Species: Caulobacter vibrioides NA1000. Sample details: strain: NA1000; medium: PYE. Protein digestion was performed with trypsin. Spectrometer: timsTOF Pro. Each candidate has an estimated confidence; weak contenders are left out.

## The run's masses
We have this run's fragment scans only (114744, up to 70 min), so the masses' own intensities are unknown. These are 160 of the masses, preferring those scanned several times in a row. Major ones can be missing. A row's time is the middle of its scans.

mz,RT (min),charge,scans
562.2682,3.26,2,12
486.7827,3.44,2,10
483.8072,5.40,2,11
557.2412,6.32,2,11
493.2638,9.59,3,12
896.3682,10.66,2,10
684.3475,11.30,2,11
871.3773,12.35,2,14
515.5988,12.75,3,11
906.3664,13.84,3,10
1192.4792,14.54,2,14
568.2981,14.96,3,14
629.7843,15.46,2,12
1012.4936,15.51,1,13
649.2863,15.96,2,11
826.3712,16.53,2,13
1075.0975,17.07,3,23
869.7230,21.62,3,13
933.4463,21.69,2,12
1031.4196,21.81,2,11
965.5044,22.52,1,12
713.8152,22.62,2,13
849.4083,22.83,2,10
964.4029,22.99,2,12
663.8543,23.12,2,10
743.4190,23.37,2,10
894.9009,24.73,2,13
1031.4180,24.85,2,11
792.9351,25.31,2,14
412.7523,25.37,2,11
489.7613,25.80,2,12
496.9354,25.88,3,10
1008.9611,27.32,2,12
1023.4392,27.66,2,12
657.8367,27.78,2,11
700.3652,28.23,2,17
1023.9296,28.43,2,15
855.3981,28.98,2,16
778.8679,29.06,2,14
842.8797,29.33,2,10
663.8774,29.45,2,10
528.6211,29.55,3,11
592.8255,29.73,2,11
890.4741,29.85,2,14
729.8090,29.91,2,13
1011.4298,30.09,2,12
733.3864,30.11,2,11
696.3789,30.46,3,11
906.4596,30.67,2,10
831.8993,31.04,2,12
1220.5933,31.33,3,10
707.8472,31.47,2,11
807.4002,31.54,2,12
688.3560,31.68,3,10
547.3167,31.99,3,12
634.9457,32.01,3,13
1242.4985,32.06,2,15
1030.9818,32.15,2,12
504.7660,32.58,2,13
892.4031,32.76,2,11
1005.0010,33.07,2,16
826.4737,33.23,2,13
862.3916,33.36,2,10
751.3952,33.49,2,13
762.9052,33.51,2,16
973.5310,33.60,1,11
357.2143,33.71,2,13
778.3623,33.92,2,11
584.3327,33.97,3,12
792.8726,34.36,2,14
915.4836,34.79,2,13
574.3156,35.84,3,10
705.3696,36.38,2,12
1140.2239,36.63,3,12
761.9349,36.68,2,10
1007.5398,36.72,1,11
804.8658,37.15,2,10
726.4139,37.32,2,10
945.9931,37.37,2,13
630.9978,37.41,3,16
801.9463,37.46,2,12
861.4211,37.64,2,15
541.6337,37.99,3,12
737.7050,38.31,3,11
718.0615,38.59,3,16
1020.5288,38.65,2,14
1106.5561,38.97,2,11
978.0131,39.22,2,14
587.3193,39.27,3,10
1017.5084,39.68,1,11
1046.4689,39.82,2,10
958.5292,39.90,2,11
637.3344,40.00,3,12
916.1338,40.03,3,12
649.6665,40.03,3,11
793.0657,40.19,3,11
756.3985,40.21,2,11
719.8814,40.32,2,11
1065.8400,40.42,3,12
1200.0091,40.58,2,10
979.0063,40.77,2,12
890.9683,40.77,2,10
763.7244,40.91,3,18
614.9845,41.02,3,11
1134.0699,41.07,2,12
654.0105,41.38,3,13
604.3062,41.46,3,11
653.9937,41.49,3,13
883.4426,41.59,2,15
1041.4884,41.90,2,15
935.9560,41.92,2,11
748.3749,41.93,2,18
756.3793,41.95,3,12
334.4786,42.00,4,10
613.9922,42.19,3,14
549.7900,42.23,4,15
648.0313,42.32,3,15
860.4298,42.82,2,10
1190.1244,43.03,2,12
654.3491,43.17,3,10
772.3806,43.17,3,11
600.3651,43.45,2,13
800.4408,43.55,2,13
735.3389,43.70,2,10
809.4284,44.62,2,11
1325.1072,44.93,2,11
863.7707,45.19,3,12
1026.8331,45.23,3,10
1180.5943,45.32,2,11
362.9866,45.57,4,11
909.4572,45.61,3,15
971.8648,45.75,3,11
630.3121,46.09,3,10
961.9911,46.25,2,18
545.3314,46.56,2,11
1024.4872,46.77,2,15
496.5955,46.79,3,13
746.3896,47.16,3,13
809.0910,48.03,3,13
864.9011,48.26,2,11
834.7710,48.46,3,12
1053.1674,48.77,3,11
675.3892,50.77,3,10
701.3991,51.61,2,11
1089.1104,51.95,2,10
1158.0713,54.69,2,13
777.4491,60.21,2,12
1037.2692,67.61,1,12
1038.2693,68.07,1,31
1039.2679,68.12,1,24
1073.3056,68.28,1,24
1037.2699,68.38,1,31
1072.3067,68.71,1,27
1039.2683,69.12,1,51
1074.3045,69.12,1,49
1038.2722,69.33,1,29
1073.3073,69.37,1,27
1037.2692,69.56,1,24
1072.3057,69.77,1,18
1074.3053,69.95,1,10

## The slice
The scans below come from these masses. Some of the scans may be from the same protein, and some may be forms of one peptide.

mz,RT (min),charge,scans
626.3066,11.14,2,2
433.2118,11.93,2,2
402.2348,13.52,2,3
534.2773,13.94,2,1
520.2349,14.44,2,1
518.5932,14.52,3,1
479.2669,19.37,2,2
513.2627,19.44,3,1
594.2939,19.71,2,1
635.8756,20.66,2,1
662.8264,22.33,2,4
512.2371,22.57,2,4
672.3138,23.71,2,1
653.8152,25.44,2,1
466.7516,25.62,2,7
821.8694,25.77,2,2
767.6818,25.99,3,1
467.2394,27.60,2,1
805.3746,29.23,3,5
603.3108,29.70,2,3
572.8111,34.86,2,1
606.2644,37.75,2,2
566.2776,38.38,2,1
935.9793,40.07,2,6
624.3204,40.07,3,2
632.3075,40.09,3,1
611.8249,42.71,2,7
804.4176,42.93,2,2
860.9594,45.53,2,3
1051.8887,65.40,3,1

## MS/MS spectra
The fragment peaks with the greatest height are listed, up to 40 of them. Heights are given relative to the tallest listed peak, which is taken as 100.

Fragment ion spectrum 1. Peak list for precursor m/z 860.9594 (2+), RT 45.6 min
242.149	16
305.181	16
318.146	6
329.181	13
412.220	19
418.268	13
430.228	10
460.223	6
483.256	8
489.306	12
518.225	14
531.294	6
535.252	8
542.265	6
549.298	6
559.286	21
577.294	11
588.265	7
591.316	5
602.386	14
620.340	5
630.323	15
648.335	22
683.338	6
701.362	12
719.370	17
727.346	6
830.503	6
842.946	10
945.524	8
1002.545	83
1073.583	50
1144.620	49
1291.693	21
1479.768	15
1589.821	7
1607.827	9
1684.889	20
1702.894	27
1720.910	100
Assignment: LQSTFAAGDDILALSAK
Confidence: 0.99
Peak labels:
- 1720.910: p
- 1002.545: y10
- 1073.583: y11
- 1144.620: y12
- 648.335: b6
- 559.286: b5-H2O
- 1291.693: y13
- 412.220: b4-H2O
- 719.370: b7
- 305.181: y3
- 242.149: b2
- 630.323: b6-H2O
- 1479.768: y15
- 602.386: y6
- 418.268: y4
- 329.181: b3
- 701.362: b7-H2O
- 489.306: y5
- 577.294: b5
- 430.228: b4
- 1607.827: y16
- 945.524: y9
- 1589.821: y16-H2O
- 830.503: y8
- 620.340: a6

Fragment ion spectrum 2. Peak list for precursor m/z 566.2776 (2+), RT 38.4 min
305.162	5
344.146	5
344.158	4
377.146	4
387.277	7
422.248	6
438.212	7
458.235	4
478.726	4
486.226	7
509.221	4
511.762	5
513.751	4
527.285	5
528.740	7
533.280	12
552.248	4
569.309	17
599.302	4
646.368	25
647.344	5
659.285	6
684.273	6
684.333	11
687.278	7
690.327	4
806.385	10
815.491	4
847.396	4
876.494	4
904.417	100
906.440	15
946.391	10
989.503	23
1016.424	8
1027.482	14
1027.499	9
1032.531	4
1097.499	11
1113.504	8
Assignment: NIGYDFGFAK
Confidence: 0.99
Peak labels:
- 904.417: y8
- 569.309: y5
- 684.333: y6
- 847.396: y7

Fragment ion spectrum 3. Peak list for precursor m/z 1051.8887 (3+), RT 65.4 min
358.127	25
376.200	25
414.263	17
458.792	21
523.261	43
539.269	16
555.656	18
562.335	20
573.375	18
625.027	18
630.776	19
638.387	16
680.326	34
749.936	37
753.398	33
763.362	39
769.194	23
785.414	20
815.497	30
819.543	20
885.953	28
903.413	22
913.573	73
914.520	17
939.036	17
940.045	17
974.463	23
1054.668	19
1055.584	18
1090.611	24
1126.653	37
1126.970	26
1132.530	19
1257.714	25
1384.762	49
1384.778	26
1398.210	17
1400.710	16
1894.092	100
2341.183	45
Assignment: GLGNADFDLAASQPVSIIQDEVVLENVVLK
Confidence: 0.60
Peak labels:
- 1894.092: y17
- 913.573: y8
- 1384.762: y12
- 1090.611: y20++
- 974.463: b10
- 903.413: b9
- 562.335: y10-H2O++
- 1132.530: b12
- 939.036: y17-NH3++
- 638.387: internal-PVSIIQ

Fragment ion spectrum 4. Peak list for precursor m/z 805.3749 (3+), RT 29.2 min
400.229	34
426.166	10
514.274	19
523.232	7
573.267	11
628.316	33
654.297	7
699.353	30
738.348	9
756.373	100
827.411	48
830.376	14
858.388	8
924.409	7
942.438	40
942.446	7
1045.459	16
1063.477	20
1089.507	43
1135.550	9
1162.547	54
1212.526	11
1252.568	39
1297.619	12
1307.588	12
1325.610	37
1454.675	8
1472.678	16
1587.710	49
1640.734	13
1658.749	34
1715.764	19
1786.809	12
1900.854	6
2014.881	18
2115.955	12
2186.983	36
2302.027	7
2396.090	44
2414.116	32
Assignment: LNANYDRDTVYFDAGANNPQR
Confidence: 0.99
Peak labels:
- 756.373: y7
- 1162.547: b10
- 1587.710: b13
- 827.411: y8
- 1089.507: y10
- 942.438: y9
- 1252.568: y11
- 1325.610: b11
- 2186.983: y19
- 400.229: y3
- 1658.749: b14
- 628.316: y5
- 2414.116: p
- 699.353: y6
- 1063.477: b9
- 1715.764: b15
- 514.274: y4
- 2014.881: b18
- 1472.678: b12
- 830.376: b7-NH3
- 1640.734: b14-H2O
- 1297.619: a11
- 1786.809: b16
- 2115.955: y18
- 573.267: b10-NH3++
- 426.166: internal-YFD
- 858.388: b15++
- 1454.675: b12-H2O
- 1900.854: b17

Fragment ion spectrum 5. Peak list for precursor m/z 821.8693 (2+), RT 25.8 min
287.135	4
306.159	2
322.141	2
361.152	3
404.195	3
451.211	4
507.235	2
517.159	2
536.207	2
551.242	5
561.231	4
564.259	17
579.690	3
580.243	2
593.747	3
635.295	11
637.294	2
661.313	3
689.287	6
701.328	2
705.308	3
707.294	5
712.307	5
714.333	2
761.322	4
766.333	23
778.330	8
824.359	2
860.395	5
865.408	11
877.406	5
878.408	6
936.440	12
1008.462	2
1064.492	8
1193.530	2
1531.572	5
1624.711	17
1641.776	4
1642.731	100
Assignment: YGTGAEQAVMAGNSMR
Confidence: 0.99
Peak labels:
- 1642.731: p
- 766.333: y7
- 564.259: y5
- 936.440: y9
- 635.295: y6
- 865.408: y8
- 778.330: b8
- 1064.492: y10
- 689.287: b7-H2O
- 860.395: b9-NH3
- 707.294: b7
- 877.406: b9
- 761.322: b8-NH3
- 561.231: b6-H2O
- 287.135: internal-GTGA
- 661.313: y13++
- 361.152: b4-H2O
- 507.235: y4
- 1193.530: y11
- 1008.462: b10
- 306.159: y2
- 322.141: b3

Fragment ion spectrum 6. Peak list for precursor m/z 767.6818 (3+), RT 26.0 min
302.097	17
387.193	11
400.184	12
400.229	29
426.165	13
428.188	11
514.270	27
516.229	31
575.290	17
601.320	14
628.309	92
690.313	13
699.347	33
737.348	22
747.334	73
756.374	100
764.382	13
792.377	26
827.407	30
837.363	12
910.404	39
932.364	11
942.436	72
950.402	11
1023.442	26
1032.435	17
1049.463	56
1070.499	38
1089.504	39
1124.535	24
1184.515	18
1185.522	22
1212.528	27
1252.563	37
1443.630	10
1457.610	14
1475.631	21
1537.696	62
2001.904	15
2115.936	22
Relative to scan 4, this peptide measures about 113.08 Da lighter. Recurring here: scan 4's y5, y6, y7, y8, y9, y10, y11 and y18. Shifted by that mass: scan 4's b9 to 950.402 (b8 here), b10 to 1049.463 (b9 here), b11 to 1212.528 (b10 here).
Assignment: NANYDRDTVYFDAGANNPQR
Confidence: 0.99
Peak labels:
- 756.374: y7
- 628.309: y5
- 942.436: y9
- 1049.463: b9
- 1089.504: y10
- 1252.563: y11
- 699.347: y6
- 516.229: b9-H2O++
- 827.407: y8
- 400.229: y3
- 1212.528: b10
- 514.270: y4
- 2115.936: y18
- 1032.435: b9-NH3
- 2001.904: y17
- 1457.610: b12-NH3
- 426.165: internal-YFD
- 837.363: b15++
- 950.402: b8

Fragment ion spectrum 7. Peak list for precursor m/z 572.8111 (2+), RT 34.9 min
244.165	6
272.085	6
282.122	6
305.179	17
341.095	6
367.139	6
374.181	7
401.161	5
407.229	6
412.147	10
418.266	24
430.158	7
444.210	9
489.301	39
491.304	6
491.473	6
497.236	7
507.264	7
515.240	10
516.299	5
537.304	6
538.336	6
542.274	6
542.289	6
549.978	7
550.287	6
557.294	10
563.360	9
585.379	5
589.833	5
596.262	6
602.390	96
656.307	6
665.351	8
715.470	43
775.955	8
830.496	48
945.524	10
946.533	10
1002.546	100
Relative to scan 1, the neutral mass is about 576.30 Da lighter. Recurring here: that scan's y3, y4, y5, y6, y8, y9 and y10.
Assignment: AAGDDILALSAK
Confidence: 0.99
Peak labels:
- 1002.546: y10
- 602.390: y6
- 830.496: y8
- 715.470: y7
- 489.301: y5
- 418.266: y4
- 305.179: y3
- 946.533: y9 13C
- 945.524: y9
- 412.147: b5-H2O
- 430.158: b5
- 537.304: y11++

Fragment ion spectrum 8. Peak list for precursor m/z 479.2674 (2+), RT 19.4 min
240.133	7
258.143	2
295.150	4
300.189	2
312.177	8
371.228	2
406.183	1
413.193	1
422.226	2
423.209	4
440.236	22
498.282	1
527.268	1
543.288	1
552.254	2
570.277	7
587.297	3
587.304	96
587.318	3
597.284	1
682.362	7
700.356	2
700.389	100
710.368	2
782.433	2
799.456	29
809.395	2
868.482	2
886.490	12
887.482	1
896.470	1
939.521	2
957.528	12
Assignment: ASVLFQHR
Confidence: 0.99
Peak labels:
- 700.389: y5
- 587.304: y4
- 799.456: y6
- 440.236: y3
- 886.490: y7
- 957.528: p
- 312.177: y2
- 570.277: y4-NH3
- 240.133: b3-H2O
- 295.150: y2-NH3
- 423.209: y3-NH3
- 422.226: y3-H2O
- 782.433: y6-NH3
- 371.228: b4
- 258.143: b3
- 868.482: y7-H2O
- 300.189: internal-SVL
- 413.193: internal-FQH

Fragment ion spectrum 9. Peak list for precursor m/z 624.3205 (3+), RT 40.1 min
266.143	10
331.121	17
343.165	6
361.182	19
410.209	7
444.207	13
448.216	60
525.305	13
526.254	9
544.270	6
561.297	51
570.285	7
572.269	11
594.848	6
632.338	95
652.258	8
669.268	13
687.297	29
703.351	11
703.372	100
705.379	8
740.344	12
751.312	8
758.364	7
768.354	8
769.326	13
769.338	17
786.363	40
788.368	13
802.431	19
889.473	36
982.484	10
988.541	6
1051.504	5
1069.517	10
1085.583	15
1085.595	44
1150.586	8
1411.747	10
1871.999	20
Assignment: SENLQDVPVSVAAISGER
Confidence: 0.99
Peak labels:
- 703.372: y7
- 632.338: y6
- 448.216: y4
- 561.297: y5
- 1085.595: y11
- 786.363: b7
- 889.473: y9
- 687.297: b6
- 361.182: y3
- 769.338: b7-NH3
- 331.121: b3
- 525.305: internal-PVSVAA
- 444.207: b4
- 572.269: b5
- 1069.517: b10
- 982.484: b9
- 705.379: y14-H2O++
- 768.354: b7-H2O
- 758.364: a7
- 988.541: y10
- 544.270: y5-NH3
- 1051.504: b10-H2O

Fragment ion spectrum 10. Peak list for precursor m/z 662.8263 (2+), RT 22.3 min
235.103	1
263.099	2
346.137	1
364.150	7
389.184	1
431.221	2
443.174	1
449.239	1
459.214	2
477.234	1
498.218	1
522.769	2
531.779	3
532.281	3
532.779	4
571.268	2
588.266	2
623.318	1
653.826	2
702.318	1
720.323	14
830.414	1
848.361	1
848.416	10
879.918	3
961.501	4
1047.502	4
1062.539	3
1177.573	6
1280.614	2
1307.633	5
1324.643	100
Assignment: FDTIKPSEEMK
Confidence: 0.99
Peak labels:
- 1324.643: p
- 720.323: y6
- 848.416: y7
- 364.150: b3
- 1177.573: y10
- 1047.502: b9
- 961.501: y8
- 532.779: y9++ 13C2
- 532.281: y9++ 13C
- 531.779: y9++
- 1062.539: y9
- 522.769: y9-H2O++
- 263.099: b2
- 653.826: p-H2O++
- 477.234: b4
- 443.174: internal-PSEE
- 389.184: y3-H2O
- 346.137: b3-H2O
- 702.318: y6-H2O
- 449.239: a4
- 830.414: y7-H2O

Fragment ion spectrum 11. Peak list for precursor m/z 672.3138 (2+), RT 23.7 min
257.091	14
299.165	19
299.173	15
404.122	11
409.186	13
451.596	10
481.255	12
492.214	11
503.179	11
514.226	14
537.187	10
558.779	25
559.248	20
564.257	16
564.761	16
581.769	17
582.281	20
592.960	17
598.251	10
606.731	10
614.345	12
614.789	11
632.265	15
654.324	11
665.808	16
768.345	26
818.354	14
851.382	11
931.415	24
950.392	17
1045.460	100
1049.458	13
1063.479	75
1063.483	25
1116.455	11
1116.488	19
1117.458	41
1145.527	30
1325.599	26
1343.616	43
Against scan 4, this peptide measures about 1070.49 Da lighter. Shared peaks include scan 4's b9. Shifted by that mass: that scan's y18 to 1045.460 (y8 here), y19 to 1116.488 (y9 here).
Assignment: LNANYDRDTVY
Confidence: 0.99
Peak labels:
- 1045.460: y8
- 1063.479: b9
- 1343.616: p
- 1145.527: b10-NH3
- 768.345: y6
- 931.415: y7
- 559.248: b5-NH3
- 1116.488: y9
- 581.769: b10++
- 299.173: b3
- 514.226: y8-H2O++

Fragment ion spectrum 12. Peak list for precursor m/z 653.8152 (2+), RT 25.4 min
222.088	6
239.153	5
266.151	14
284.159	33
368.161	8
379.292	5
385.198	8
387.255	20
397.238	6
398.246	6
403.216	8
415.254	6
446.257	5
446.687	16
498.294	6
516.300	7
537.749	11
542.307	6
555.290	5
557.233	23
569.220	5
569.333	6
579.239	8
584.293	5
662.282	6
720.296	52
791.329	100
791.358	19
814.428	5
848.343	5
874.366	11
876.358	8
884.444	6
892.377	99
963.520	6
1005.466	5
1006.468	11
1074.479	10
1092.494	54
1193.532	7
Assignment: LTSITAYENTHG
Confidence: 0.99
Peak labels:
- 791.329: y7
- 892.377: y8
- 1092.494: y10
- 720.296: y6
- 284.159: b3-H2O
- 557.233: y5
- 446.687: y8++
- 537.749: y10-H2O++
- 874.366: y8-H2O
- 1074.479: y10-H2O
- 403.216: internal-TSIT
- 516.300: b5
- 1193.532: y11
- 569.333: b6-H2O
- 498.294: b5-H2O
- 415.254: b4
- 397.238: b4-H2O
- 1005.466: y9

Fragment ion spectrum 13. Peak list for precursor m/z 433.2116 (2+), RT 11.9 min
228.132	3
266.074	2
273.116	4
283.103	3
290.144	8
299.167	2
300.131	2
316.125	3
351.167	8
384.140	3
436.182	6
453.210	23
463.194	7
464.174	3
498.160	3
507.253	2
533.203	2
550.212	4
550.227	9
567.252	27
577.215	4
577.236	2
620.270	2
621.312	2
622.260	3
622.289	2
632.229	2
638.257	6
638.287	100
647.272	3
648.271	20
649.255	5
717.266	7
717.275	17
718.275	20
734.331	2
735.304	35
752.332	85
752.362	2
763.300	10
Against scan 11, this peptide measures about 478.20 Da lighter. Recurring here: that scan's b3. Shifted by that mass: scan 11's y6 to 290.144 (y2 here), y7 to 453.210 (y3 here), y8 to 567.252 (y4 here), y9 to 638.287 (y5 here).
Assignment: LNANYDR
Confidence: 0.99
Peak labels:
- 638.287: y5
- 752.332: y6
- 735.304: y6-NH3
- 567.252: y4
- 453.210: y3
- 550.227: y4-NH3
- 290.144: y2
- 463.194: internal-NANY
- 436.182: y3-NH3
- 273.116: y2-NH3
- 228.132: b2
- 464.174: internal-ANYD
- 299.167: b3
- 300.131: internal-NAN
- 734.331: y6-H2O
- 620.270: y5-H2O

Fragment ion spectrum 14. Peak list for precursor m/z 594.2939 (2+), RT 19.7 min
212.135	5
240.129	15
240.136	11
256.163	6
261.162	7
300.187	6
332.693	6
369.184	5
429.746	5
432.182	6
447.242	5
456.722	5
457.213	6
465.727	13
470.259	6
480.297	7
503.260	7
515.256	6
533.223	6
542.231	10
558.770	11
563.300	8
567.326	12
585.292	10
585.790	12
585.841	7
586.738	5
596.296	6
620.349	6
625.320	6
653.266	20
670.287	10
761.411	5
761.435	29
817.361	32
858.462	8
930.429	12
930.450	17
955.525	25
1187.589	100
Against scan 8, the neutral mass is about 230.05 Da heavier. Moved by the same mass: scan 8's y2 to 542.231 (y4 here), y3 to 670.287 (y5 here), y4 to 817.361 (y6 here), y5 to 930.450 (y7 here).
Assignment: ASVLFQHRDD
Confidence: 0.99
Peak labels:
- 817.361: y6
- 653.266: y5-NH3
- 930.450: y7
- 465.727: y7++
- 585.790: p-NH3++
- 240.136: b3-H2O
- 558.770: y9++
- 542.231: y4
- 585.292: p-H2O++
- 670.287: y5
- 470.259: b8++
- 457.213: y7-NH3++
- 515.256: y8++
- 456.722: y7-H2O++

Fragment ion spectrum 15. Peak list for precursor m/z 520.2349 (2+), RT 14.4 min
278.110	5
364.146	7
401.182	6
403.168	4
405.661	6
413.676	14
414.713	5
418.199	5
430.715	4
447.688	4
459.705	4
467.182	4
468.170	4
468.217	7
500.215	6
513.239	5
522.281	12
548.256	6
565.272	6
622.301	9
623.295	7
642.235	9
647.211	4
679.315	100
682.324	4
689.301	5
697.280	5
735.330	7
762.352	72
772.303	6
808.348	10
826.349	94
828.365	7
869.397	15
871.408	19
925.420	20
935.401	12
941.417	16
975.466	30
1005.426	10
Assignment: NVM[Oxidation]GGFNER
Confidence: 0.99
Peak labels:
- 679.315: y6
- 826.349: y7
- 762.352: y7-CH4SO
- 925.420: y8
- 413.676: y7++
- 401.182: y3-NH3
- 565.272: y4

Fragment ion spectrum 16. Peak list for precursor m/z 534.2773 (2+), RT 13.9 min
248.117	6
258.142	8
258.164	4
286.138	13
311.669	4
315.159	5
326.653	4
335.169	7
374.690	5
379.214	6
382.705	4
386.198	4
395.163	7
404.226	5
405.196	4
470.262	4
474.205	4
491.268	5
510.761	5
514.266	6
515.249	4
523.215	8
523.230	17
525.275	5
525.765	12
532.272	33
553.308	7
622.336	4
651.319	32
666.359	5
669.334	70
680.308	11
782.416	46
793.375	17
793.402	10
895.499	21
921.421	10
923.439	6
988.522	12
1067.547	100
Assignment: GDLLHQEQK
Confidence: 0.99
Peak labels:
- 1067.547: p
- 669.334: y5
- 782.416: y6
- 532.272: y4
- 651.319: y5-H2O
- 895.499: y7
- 793.375: b7
- 286.138: b3
- 525.765: p-NH3++
- 258.142: a3
- 335.169: y5++
- 514.266: y4-H2O
- 525.275: p-H2O++
- 326.653: y5-NH3++
- 382.705: y6-H2O++
- 386.198: y3-H2O
- 515.249: y4-NH3

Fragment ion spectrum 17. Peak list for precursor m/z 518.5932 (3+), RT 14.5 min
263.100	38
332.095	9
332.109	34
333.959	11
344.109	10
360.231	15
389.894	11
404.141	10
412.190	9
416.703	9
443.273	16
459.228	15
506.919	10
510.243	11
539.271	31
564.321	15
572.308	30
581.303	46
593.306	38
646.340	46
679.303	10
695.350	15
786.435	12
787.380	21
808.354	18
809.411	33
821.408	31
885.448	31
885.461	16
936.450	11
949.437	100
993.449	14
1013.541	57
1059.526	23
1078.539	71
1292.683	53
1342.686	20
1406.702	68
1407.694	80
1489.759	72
Against scan 10, the neutral mass is about 229.12 Da heavier. Shared peaks include scan 10's b2. Moved by the same mass, divided by the ion's charge: that scan's y6 to 949.437 (y8 here), y9++ to 646.340 (y11++ here), y10 to 1406.702 (y12 here).
Assignment: FDTIKPSEEM[Oxidation]KGR
Confidence: 0.90
Peak labels:
- 949.437: y8
- 1407.694: y12 13C
- 1406.702: y12
- 1013.541: y9-CH4SO
- 646.340: y11++
- 263.100: b2
- 539.271: y9++
- 1059.526: y9-H2O
- 1342.686: y12-CH4SO
- 443.273: y4-CH4SO
- 360.231: y3
- 695.350: y12-NH3++
- 459.228: b4-H2O

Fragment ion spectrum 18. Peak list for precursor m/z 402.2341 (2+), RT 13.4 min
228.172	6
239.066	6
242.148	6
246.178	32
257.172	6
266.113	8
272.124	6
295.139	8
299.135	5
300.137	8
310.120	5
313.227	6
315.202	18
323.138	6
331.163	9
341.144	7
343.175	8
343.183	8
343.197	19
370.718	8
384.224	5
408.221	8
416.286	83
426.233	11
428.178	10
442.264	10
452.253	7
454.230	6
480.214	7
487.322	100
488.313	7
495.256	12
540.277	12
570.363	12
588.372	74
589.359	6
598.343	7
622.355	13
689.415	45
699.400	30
Assignment: NTTAGIVK
Confidence: 0.99
Peak labels:
- 487.322: y5
- 416.286: y4
- 588.372: y6
- 689.415: y7
- 246.178: y2
- 343.197: internal-TAGI
- 540.277: b6-H2O
- 570.363: y6-H2O
- 428.178: b5-NH3
- 242.148: internal-AGI
- 299.135: b3-H2O

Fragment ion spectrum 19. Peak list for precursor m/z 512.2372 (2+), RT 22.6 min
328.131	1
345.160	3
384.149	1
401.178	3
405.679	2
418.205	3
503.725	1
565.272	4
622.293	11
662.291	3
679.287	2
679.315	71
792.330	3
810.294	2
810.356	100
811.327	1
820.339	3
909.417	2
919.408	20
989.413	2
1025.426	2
Compared with scan 15, this peptide measures about 16.00 Da lighter. The peaks in common include that scan's y4 and y6. Moved by the same mass, divided by the ion's charge: scan 15's y7 to 810.356, y7++ to 405.679, y8 to 909.417.
Assignment: NVMGGFNER
Confidence: 0.99
Peak labels:
- 810.356: y7
- 679.315: y6
- 622.293: y5
- 565.272: y4
- 345.160: b3
- 418.205: y3
- 401.178: y3-NH3
- 662.291: y6-NH3
- 405.679: y7++
- 909.417: y8
- 328.131: b3-NH3
- 503.725: p-NH3++

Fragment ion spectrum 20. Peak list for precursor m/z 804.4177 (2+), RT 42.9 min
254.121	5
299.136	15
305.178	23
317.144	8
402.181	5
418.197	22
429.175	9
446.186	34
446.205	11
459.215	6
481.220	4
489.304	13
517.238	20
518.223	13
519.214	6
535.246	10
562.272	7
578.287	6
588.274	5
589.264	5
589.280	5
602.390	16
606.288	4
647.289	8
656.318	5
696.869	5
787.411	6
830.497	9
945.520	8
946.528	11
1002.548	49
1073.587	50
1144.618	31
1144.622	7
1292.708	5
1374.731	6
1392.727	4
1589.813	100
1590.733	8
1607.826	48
Compared with scan 1, this peptide measures about 113.08 Da lighter. The peaks in common include scan 1's y3, y5, y6, y8, y9, y10, y11 and y12. Shifted by that mass: that scan's b4 to 317.144 (b3 here), b6 to 535.246 (b5 here), b7 to 606.288 (b6 here).
Assignment: QSTFAAGDDILALSAK
Confidence: 0.99
Peak labels:
- 1073.587: y11
- 1002.548: y10
- 1607.826: p
- 305.178: y3
- 517.238: b5-H2O
- 602.390: y6
- 299.136: b3-H2O
- 489.304: y5
- 518.223: b5-NH3
- 446.205: b4-H2O
- 535.246: b5
- 830.497: y8
- 945.520: y9
- 317.144: b3
- 1144.622: y12
- 1374.731: y14-H2O
- 588.274: b6-H2O
- 589.264: b6-NH3
- 696.869: y14++
- 606.288: b6
- 1392.727: y14

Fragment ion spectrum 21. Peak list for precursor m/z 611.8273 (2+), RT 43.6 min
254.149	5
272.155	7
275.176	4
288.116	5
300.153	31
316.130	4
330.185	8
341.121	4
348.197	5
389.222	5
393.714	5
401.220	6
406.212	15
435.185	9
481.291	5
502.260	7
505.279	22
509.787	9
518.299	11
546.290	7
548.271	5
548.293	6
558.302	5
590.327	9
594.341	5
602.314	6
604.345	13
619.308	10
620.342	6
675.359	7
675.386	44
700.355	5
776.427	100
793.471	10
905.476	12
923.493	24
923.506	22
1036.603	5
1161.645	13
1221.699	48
Assignment: ADLFTAVVMQK
Confidence: 0.99
Peak labels:
- 776.427: y7
- 675.386: y6
- 300.153: b3
- 505.279: y4
- 923.506: y8
- 406.212: y3
- 604.345: y5
- 905.476: y8-H2O
- 619.308: b6
- 509.787: y9-H2O++
- 330.185: internal-VVM
- 401.220: internal-AVVM
- 548.271: b5
- 1036.603: y9
- 700.355: b7-H2O
- 275.176: y2

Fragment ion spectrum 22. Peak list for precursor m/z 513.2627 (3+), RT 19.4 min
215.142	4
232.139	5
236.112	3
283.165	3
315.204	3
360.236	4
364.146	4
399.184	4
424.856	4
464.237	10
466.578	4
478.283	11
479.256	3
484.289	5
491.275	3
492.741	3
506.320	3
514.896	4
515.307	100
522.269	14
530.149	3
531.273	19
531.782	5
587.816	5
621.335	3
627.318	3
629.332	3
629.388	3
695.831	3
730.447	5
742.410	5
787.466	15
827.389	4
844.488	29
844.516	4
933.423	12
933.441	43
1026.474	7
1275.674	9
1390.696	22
Against scan 17, the neutral mass is about 15.99 Da lighter. The peaks in common include that scan's y3. Shifted by that mass, divided by the ion's charge: that scan's y8 to 933.441, y9++ to 531.273, y12 to 1390.696.
Assignment: FDTIKPSEEMKGR
Confidence: 0.99
Peak labels:
- 933.441: y8
- 1390.696: y12
- 531.273: y9++
- 522.269: y9-H2O++
- 464.237: y12+++
- 1275.674: y11
- 587.816: y10++
- 232.139: y2
- 364.146: b3
- 360.236: y3
- 491.275: y4
- 629.332: y11-H2O++

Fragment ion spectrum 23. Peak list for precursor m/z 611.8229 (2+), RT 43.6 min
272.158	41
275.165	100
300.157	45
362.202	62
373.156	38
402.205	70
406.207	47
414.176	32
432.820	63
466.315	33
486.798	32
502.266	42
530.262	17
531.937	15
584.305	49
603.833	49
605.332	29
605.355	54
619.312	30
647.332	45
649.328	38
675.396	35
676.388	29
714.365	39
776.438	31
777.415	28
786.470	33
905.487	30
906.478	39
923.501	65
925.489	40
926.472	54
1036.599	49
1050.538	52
Same precursor as scan 21 and at about the same time. The peaks in common include scan 21's b3, b6, y3, y6, y7, y8 and y9.
Assignment: ADLFTAVVMQK
Confidence: 0.90
Peak labels:
- 923.501: y8
- 1036.599: y9
- 406.207: y3
- 300.157: b3
- 272.158: a3
- 906.478: y8-NH3
- 675.396: y6
- 776.438: y7
- 619.312: b6
- 905.487: y8-H2O
- 530.262: b5-H2O

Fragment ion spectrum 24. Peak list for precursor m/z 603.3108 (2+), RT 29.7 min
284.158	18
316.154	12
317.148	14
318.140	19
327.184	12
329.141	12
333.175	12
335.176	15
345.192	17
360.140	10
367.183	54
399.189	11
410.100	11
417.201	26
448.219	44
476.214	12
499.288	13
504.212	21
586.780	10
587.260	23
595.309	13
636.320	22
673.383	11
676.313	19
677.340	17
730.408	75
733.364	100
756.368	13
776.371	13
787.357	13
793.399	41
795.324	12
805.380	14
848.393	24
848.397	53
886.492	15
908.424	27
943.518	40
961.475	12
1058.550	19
Assignment: FDGGVGGALVEGK
Confidence: 0.99
Peak labels:
- 730.408: y8
- 448.219: a5
- 943.518: y11
- 1058.550: y12
- 886.492: y10
- 756.368: b9-H2O
- 476.214: b5
- 333.175: y3
- 316.154: y3-NH3
- 673.383: y7

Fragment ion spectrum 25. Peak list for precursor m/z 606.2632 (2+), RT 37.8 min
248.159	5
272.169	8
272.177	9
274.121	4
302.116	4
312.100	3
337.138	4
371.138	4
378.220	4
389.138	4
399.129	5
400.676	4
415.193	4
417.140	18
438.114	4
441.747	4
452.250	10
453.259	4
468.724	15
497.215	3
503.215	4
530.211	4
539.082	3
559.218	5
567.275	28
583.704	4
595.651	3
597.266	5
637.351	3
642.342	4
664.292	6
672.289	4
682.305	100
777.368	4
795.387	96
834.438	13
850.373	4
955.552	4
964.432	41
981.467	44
Assignment: DDWIDN[Deamidated]GFTK
Confidence: 0.99
Peak labels:
- 682.305: y6
- 795.387: y7
- 981.467: y8
- 964.432: y8-NH3
- 567.275: y5
- 417.140: b3
- 452.250: y4
- 664.292: y6-H2O
- 248.159: y2
- 399.129: b3-H2O

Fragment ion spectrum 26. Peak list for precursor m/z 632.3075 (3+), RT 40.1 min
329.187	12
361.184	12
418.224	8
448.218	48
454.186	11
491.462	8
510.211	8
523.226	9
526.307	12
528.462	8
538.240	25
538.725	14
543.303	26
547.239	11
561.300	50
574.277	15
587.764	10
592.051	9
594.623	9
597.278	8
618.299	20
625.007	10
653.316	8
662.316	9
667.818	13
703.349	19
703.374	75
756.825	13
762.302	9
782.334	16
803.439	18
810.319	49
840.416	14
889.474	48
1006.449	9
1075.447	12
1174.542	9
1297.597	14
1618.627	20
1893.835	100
Assignment: SENLQDVPVSVAAISGER + an aluminium ion in place of three protons (+23.958 Da) (site open)
Confidence: 0.40
Peak labels:
- 703.374: y7
- 561.300: y5
- 810.319: b7
- 448.218: y4
- 889.474: y9
- 543.303: y11++
- 1075.447: b10-H2O
- 361.184: y3
- 1174.542: b11-H2O
- 1006.449: b9
- 653.316: y13-H2O++

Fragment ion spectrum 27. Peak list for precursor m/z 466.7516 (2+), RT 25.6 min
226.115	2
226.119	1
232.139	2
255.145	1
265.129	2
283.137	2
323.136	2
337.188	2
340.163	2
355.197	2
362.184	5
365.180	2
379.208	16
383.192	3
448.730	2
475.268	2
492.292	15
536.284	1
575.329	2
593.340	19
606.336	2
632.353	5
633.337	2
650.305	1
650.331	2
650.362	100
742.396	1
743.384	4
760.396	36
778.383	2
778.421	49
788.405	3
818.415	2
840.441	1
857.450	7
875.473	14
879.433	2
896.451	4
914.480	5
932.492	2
Assignment: GPQGTLFGR
Confidence: 0.99
Peak labels:
- 650.362: y6
- 778.421: y7
- 593.340: y5
- 379.208: y3
- 492.292: y4
- 875.473: y8
- 632.353: y6-H2O
- 362.184: y3-NH3
- 283.137: b3
- 633.337: y6-NH3
- 340.163: b4
- 932.492: p
- 575.329: y5-H2O
- 475.268: y4-NH3
- 265.129: b3-H2O
- 323.136: b4-NH3
- 232.139: y2
- 536.284: b6-H2O
- 226.119: internal-PQ
- 255.145: a3

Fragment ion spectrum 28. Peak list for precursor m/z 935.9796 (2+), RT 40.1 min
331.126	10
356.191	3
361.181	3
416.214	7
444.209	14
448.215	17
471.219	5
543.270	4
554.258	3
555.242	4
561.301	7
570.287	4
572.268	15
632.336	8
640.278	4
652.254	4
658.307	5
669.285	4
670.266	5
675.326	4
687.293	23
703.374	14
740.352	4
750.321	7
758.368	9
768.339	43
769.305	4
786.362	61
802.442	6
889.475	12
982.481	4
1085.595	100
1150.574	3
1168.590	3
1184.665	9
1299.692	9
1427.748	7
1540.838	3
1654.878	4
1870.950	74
The same neutral mass as scan 9, at another charge and at about the same time. Recurring here: scan 9's b9, y3, y4, y5, y6, y7, y9 and y11.
Assignment: SENLQDVPVSVAAISGER
Confidence: 0.99
Peak labels:
- 1085.595: y11
- 1870.950: p
- 786.362: b7
- 687.293: b6
- 448.215: y4
- 572.268: b5
- 444.209: b4
- 703.374: y7
- 889.475: y9
- 331.126: b3
- 1299.692: y13
- 758.368: a7
- 1184.665: y12
- 632.336: y6
- 561.301: y5
- 1427.748: y14
- 416.214: a4
- 802.442: y8
- 670.266: b6-NH3
- 471.219: internal-NLQD
- 1654.878: y16
- 555.242: b5-NH3
- 982.481: b9
- 669.285: b6-H2O
- 361.181: y3
- 356.191: internal-NLQ
- 554.258: b5-H2O
- 1168.590: b11
- 1540.838: y15
- 1150.574: b11-H2O

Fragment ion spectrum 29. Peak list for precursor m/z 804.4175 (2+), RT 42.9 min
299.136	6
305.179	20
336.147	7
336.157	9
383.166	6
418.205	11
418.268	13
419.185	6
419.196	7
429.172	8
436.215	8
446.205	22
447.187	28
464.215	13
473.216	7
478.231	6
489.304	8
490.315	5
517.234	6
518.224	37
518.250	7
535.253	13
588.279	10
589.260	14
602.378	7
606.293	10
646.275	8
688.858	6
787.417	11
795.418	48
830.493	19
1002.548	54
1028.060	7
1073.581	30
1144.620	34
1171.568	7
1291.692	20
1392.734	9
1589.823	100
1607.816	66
Same precursor as scan 20 and at about the same time. The peaks in common include scan 20's y3, y5, y6, y8, y10, y11, y12 and y14.
Assignment: QSTFAAGDDILALSAK
Confidence: 0.99
Peak labels:
- 1002.548: y10
- 795.418: p-H2O++
- 518.224: b5-NH3
- 1144.620: y12
- 1073.581: y11
- 447.187: b4-NH3
- 446.205: b4-H2O
- 1291.692: y13
- 305.179: y3
- 830.493: y8
- 589.260: b6-NH3
- 464.215: b4
- 418.268: y4
- 535.253: b5
- 606.293: b6
- 588.279: b6-H2O
- 1392.734: y14
- 336.157: internal-STF
- 646.275: b7-NH3
- 489.304: y5
- 602.378: y6
- 517.234: b5-H2O
- 299.136: b3-H2O

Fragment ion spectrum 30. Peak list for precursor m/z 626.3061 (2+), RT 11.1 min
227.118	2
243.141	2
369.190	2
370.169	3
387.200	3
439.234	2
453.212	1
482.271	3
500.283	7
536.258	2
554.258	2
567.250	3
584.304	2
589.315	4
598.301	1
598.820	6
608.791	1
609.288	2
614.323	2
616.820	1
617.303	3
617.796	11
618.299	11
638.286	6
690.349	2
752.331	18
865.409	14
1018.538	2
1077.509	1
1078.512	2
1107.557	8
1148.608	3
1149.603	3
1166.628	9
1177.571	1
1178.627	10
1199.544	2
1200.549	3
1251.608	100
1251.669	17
Relative to scan 13, the neutral mass is about 386.19 Da heavier. The peaks in common include that scan's y3, y4, y5 and y6. Moved by the same mass: scan 13's b2 to 614.323 (b6 here).
Assignment: GSNKLNANYDR
Confidence: 0.99
Peak labels:
- 1251.608: p
- 752.331: y6
- 865.409: y7
- 618.299: p-NH3++ 13C
- 617.796: p-NH3++
- 1107.557: y9
- 500.283: b5
- 638.286: y5
- 482.271: b5-H2O
- 617.303: p-H2O++
- 387.200: b4
- 567.250: y4
- 370.169: b4-NH3
- 369.190: b4-H2O
- 614.323: b6
- 1078.512: b10 13C
- 453.212: y3
- 1077.509: b10
- 1177.571: y10-NH3

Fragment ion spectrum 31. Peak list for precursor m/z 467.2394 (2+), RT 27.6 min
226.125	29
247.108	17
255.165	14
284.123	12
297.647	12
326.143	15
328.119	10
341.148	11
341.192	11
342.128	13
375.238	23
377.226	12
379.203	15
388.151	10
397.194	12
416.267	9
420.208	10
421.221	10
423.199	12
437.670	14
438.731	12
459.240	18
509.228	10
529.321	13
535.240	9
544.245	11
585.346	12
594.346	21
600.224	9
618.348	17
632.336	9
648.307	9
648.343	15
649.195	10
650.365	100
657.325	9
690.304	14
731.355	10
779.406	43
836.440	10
Against scan 27, the neutral mass is about 0.98 Da heavier. Shared peaks include scan 27's y3 and y6. Moved by the same mass: scan 27's b4 to 341.148, y7 to 779.406.
Assignment: GPQ[Deamidated]GTLFGR
Confidence: 0.95
Peak labels:
- 650.365: y6
- 779.406: y7
- 379.203: y3
- 284.123: b3
- 438.731: y8++
- 341.148: b4

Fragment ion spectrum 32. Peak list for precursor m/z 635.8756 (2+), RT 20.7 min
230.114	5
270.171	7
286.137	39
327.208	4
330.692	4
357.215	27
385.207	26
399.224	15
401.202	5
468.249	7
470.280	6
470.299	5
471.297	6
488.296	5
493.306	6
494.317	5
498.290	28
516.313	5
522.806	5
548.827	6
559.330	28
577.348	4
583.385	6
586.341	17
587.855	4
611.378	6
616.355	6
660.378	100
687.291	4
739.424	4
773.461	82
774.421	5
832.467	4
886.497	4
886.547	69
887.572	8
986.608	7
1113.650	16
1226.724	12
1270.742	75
Assignment: VGEVIITAQK[Carbamidomethyl]R
Confidence: 0.70
Peak labels:
- 660.378: y5
- 773.461: y6
- 1270.742: p
- 886.547: y7
- 286.137: b3
- 498.290: b5
- 559.330: y4
- 357.215: a4
- 385.207: b4
- 586.341: y10++
- 399.224: internal-GEVI
- 548.827: b10++
- 470.280: y3-H2O
- 493.306: y8++
- 611.378: b6
- 470.299: a5
- 488.296: y3
- 330.692: y5++

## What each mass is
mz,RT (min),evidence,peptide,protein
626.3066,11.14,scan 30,GSNKLNANYDR,TonB-dependent receptor (A0A0H3C9P0)
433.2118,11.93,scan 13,LNANYDR,TonB-dependent receptor (A0A0H3C9P0)
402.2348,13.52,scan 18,NTTAGIVK,TonB-dependent receptor (A0A0H3C9P0)
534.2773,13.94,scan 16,GDLLHQEQK,HAD superfamily hydrolase (A0A0H3CAA1)
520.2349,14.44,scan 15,NVM[Oxidation]GGFNER,TonB-dependent receptor (A0A0H3C9P0)
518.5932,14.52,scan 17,FDTIKPSEEM[Oxidation]KGR,TonB-dependent receptor (A0A0H3C9P0)
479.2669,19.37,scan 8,ASVLFQHR,TonB-dependent receptor (A0A0H3C9P0)
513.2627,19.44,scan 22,FDTIKPSEEMKGR,TonB-dependent receptor (A0A0H3C9P0)
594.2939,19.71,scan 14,ASVLFQHRDD,TonB-dependent receptor (A0A0H3C9P0)
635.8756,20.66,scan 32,VGEVIITAQK[Carbamidomethyl]R (uncertain),"TonB-dependent receptor (A0A0H3C9P0), if the peptide is right"
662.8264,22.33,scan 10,FDTIKPSEEMK,TonB-dependent receptor (A0A0H3C9P0)
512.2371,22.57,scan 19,NVMGGFNER,TonB-dependent receptor (A0A0H3C9P0)
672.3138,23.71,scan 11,LNANYDRDTVY,TonB-dependent receptor (A0A0H3C9P0)
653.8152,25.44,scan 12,LTSITAYENTHG,TonB-dependent receptor (A0A0H3C9P0)
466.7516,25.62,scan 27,GPQGTLFGR,TonB-dependent receptor (A0A0H3C9P0)
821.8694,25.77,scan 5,YGTGAEQAVMAGNSMR,HAD superfamily hydrolase (A0A0H3CAA1)
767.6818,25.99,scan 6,NANYDRDTVYFDAGANNPQR,TonB-dependent receptor (A0A0H3C9P0)
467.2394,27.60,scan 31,GPQ[Deamidated]GTLFGR,TonB-dependent receptor (A0A0H3C9P0)
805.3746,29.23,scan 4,LNANYDRDTVYFDAGANNPQR,TonB-dependent receptor (A0A0H3C9P0)
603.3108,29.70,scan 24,FDGGVGGALVEGK,TonB-dependent receptor (A0A0H3C9P0)
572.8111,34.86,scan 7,AAGDDILALSAK,TonB-dependent receptor (A0A0H3C9P0)
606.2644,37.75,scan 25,DDWIDN[Deamidated]GFTK,TonB-dependent receptor (A0A0H3C9P0)
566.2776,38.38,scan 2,NIGYDFGFAK,TonB-dependent receptor (A0A0H3C9P0)
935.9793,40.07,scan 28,SENLQDVPVSVAAISGER,TonB-dependent receptor (A0A0H3C9P0)
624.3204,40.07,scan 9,SENLQDVPVSVAAISGER,TonB-dependent receptor (A0A0H3C9P0)
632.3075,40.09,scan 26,"SENLQDVPVSVAAISGER, carrying an aluminium ion in place of three protons (+23.958 Da) at an undetermined site (only a guess)","TonB-dependent receptor (A0A0H3C9P0), if the peptide is right"
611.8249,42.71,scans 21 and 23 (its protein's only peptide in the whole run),ADLFTAVVMQK,Uncharacterized protein (A0A0H3CA49) (rests on one peptide)
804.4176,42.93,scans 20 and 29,QSTFAAGDDILALSAK,TonB-dependent receptor (A0A0H3C9P0)
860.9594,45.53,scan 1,LQSTFAAGDDILALSAK,TonB-dependent receptor (A0A0H3C9P0)
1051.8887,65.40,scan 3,GLGNADFDLAASQPVSIIQDEVVLENVVLK (uncertain),"TonB-dependent receptor (A0A0H3C9P0), if the peptide is right"

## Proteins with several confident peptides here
- Scans 1, 2, 4, 6, 7, 8, 9, 10, 11, 12, 13, 14, 15, 17, 18, 19, 20, 22, 24, 25, 27, 28, 29, 30 and 31: 20 peptides of TonB-dependent receptor (CCNA_02048, A0A0H3C9P0). These scans cover residues 49-83, 148-177, 190-202, 207-224, 227-235, 275-299 and 308-329 of its 726 residues. Scans 3, 26 and 32 may belong here too.
- Scans 5 and 16: 2 peptides of HAD superfamily hydrolase (CCNA_02908, A0A0H3CAA1). These scans cover residues 125-133 and 164-179 of its 237 residues.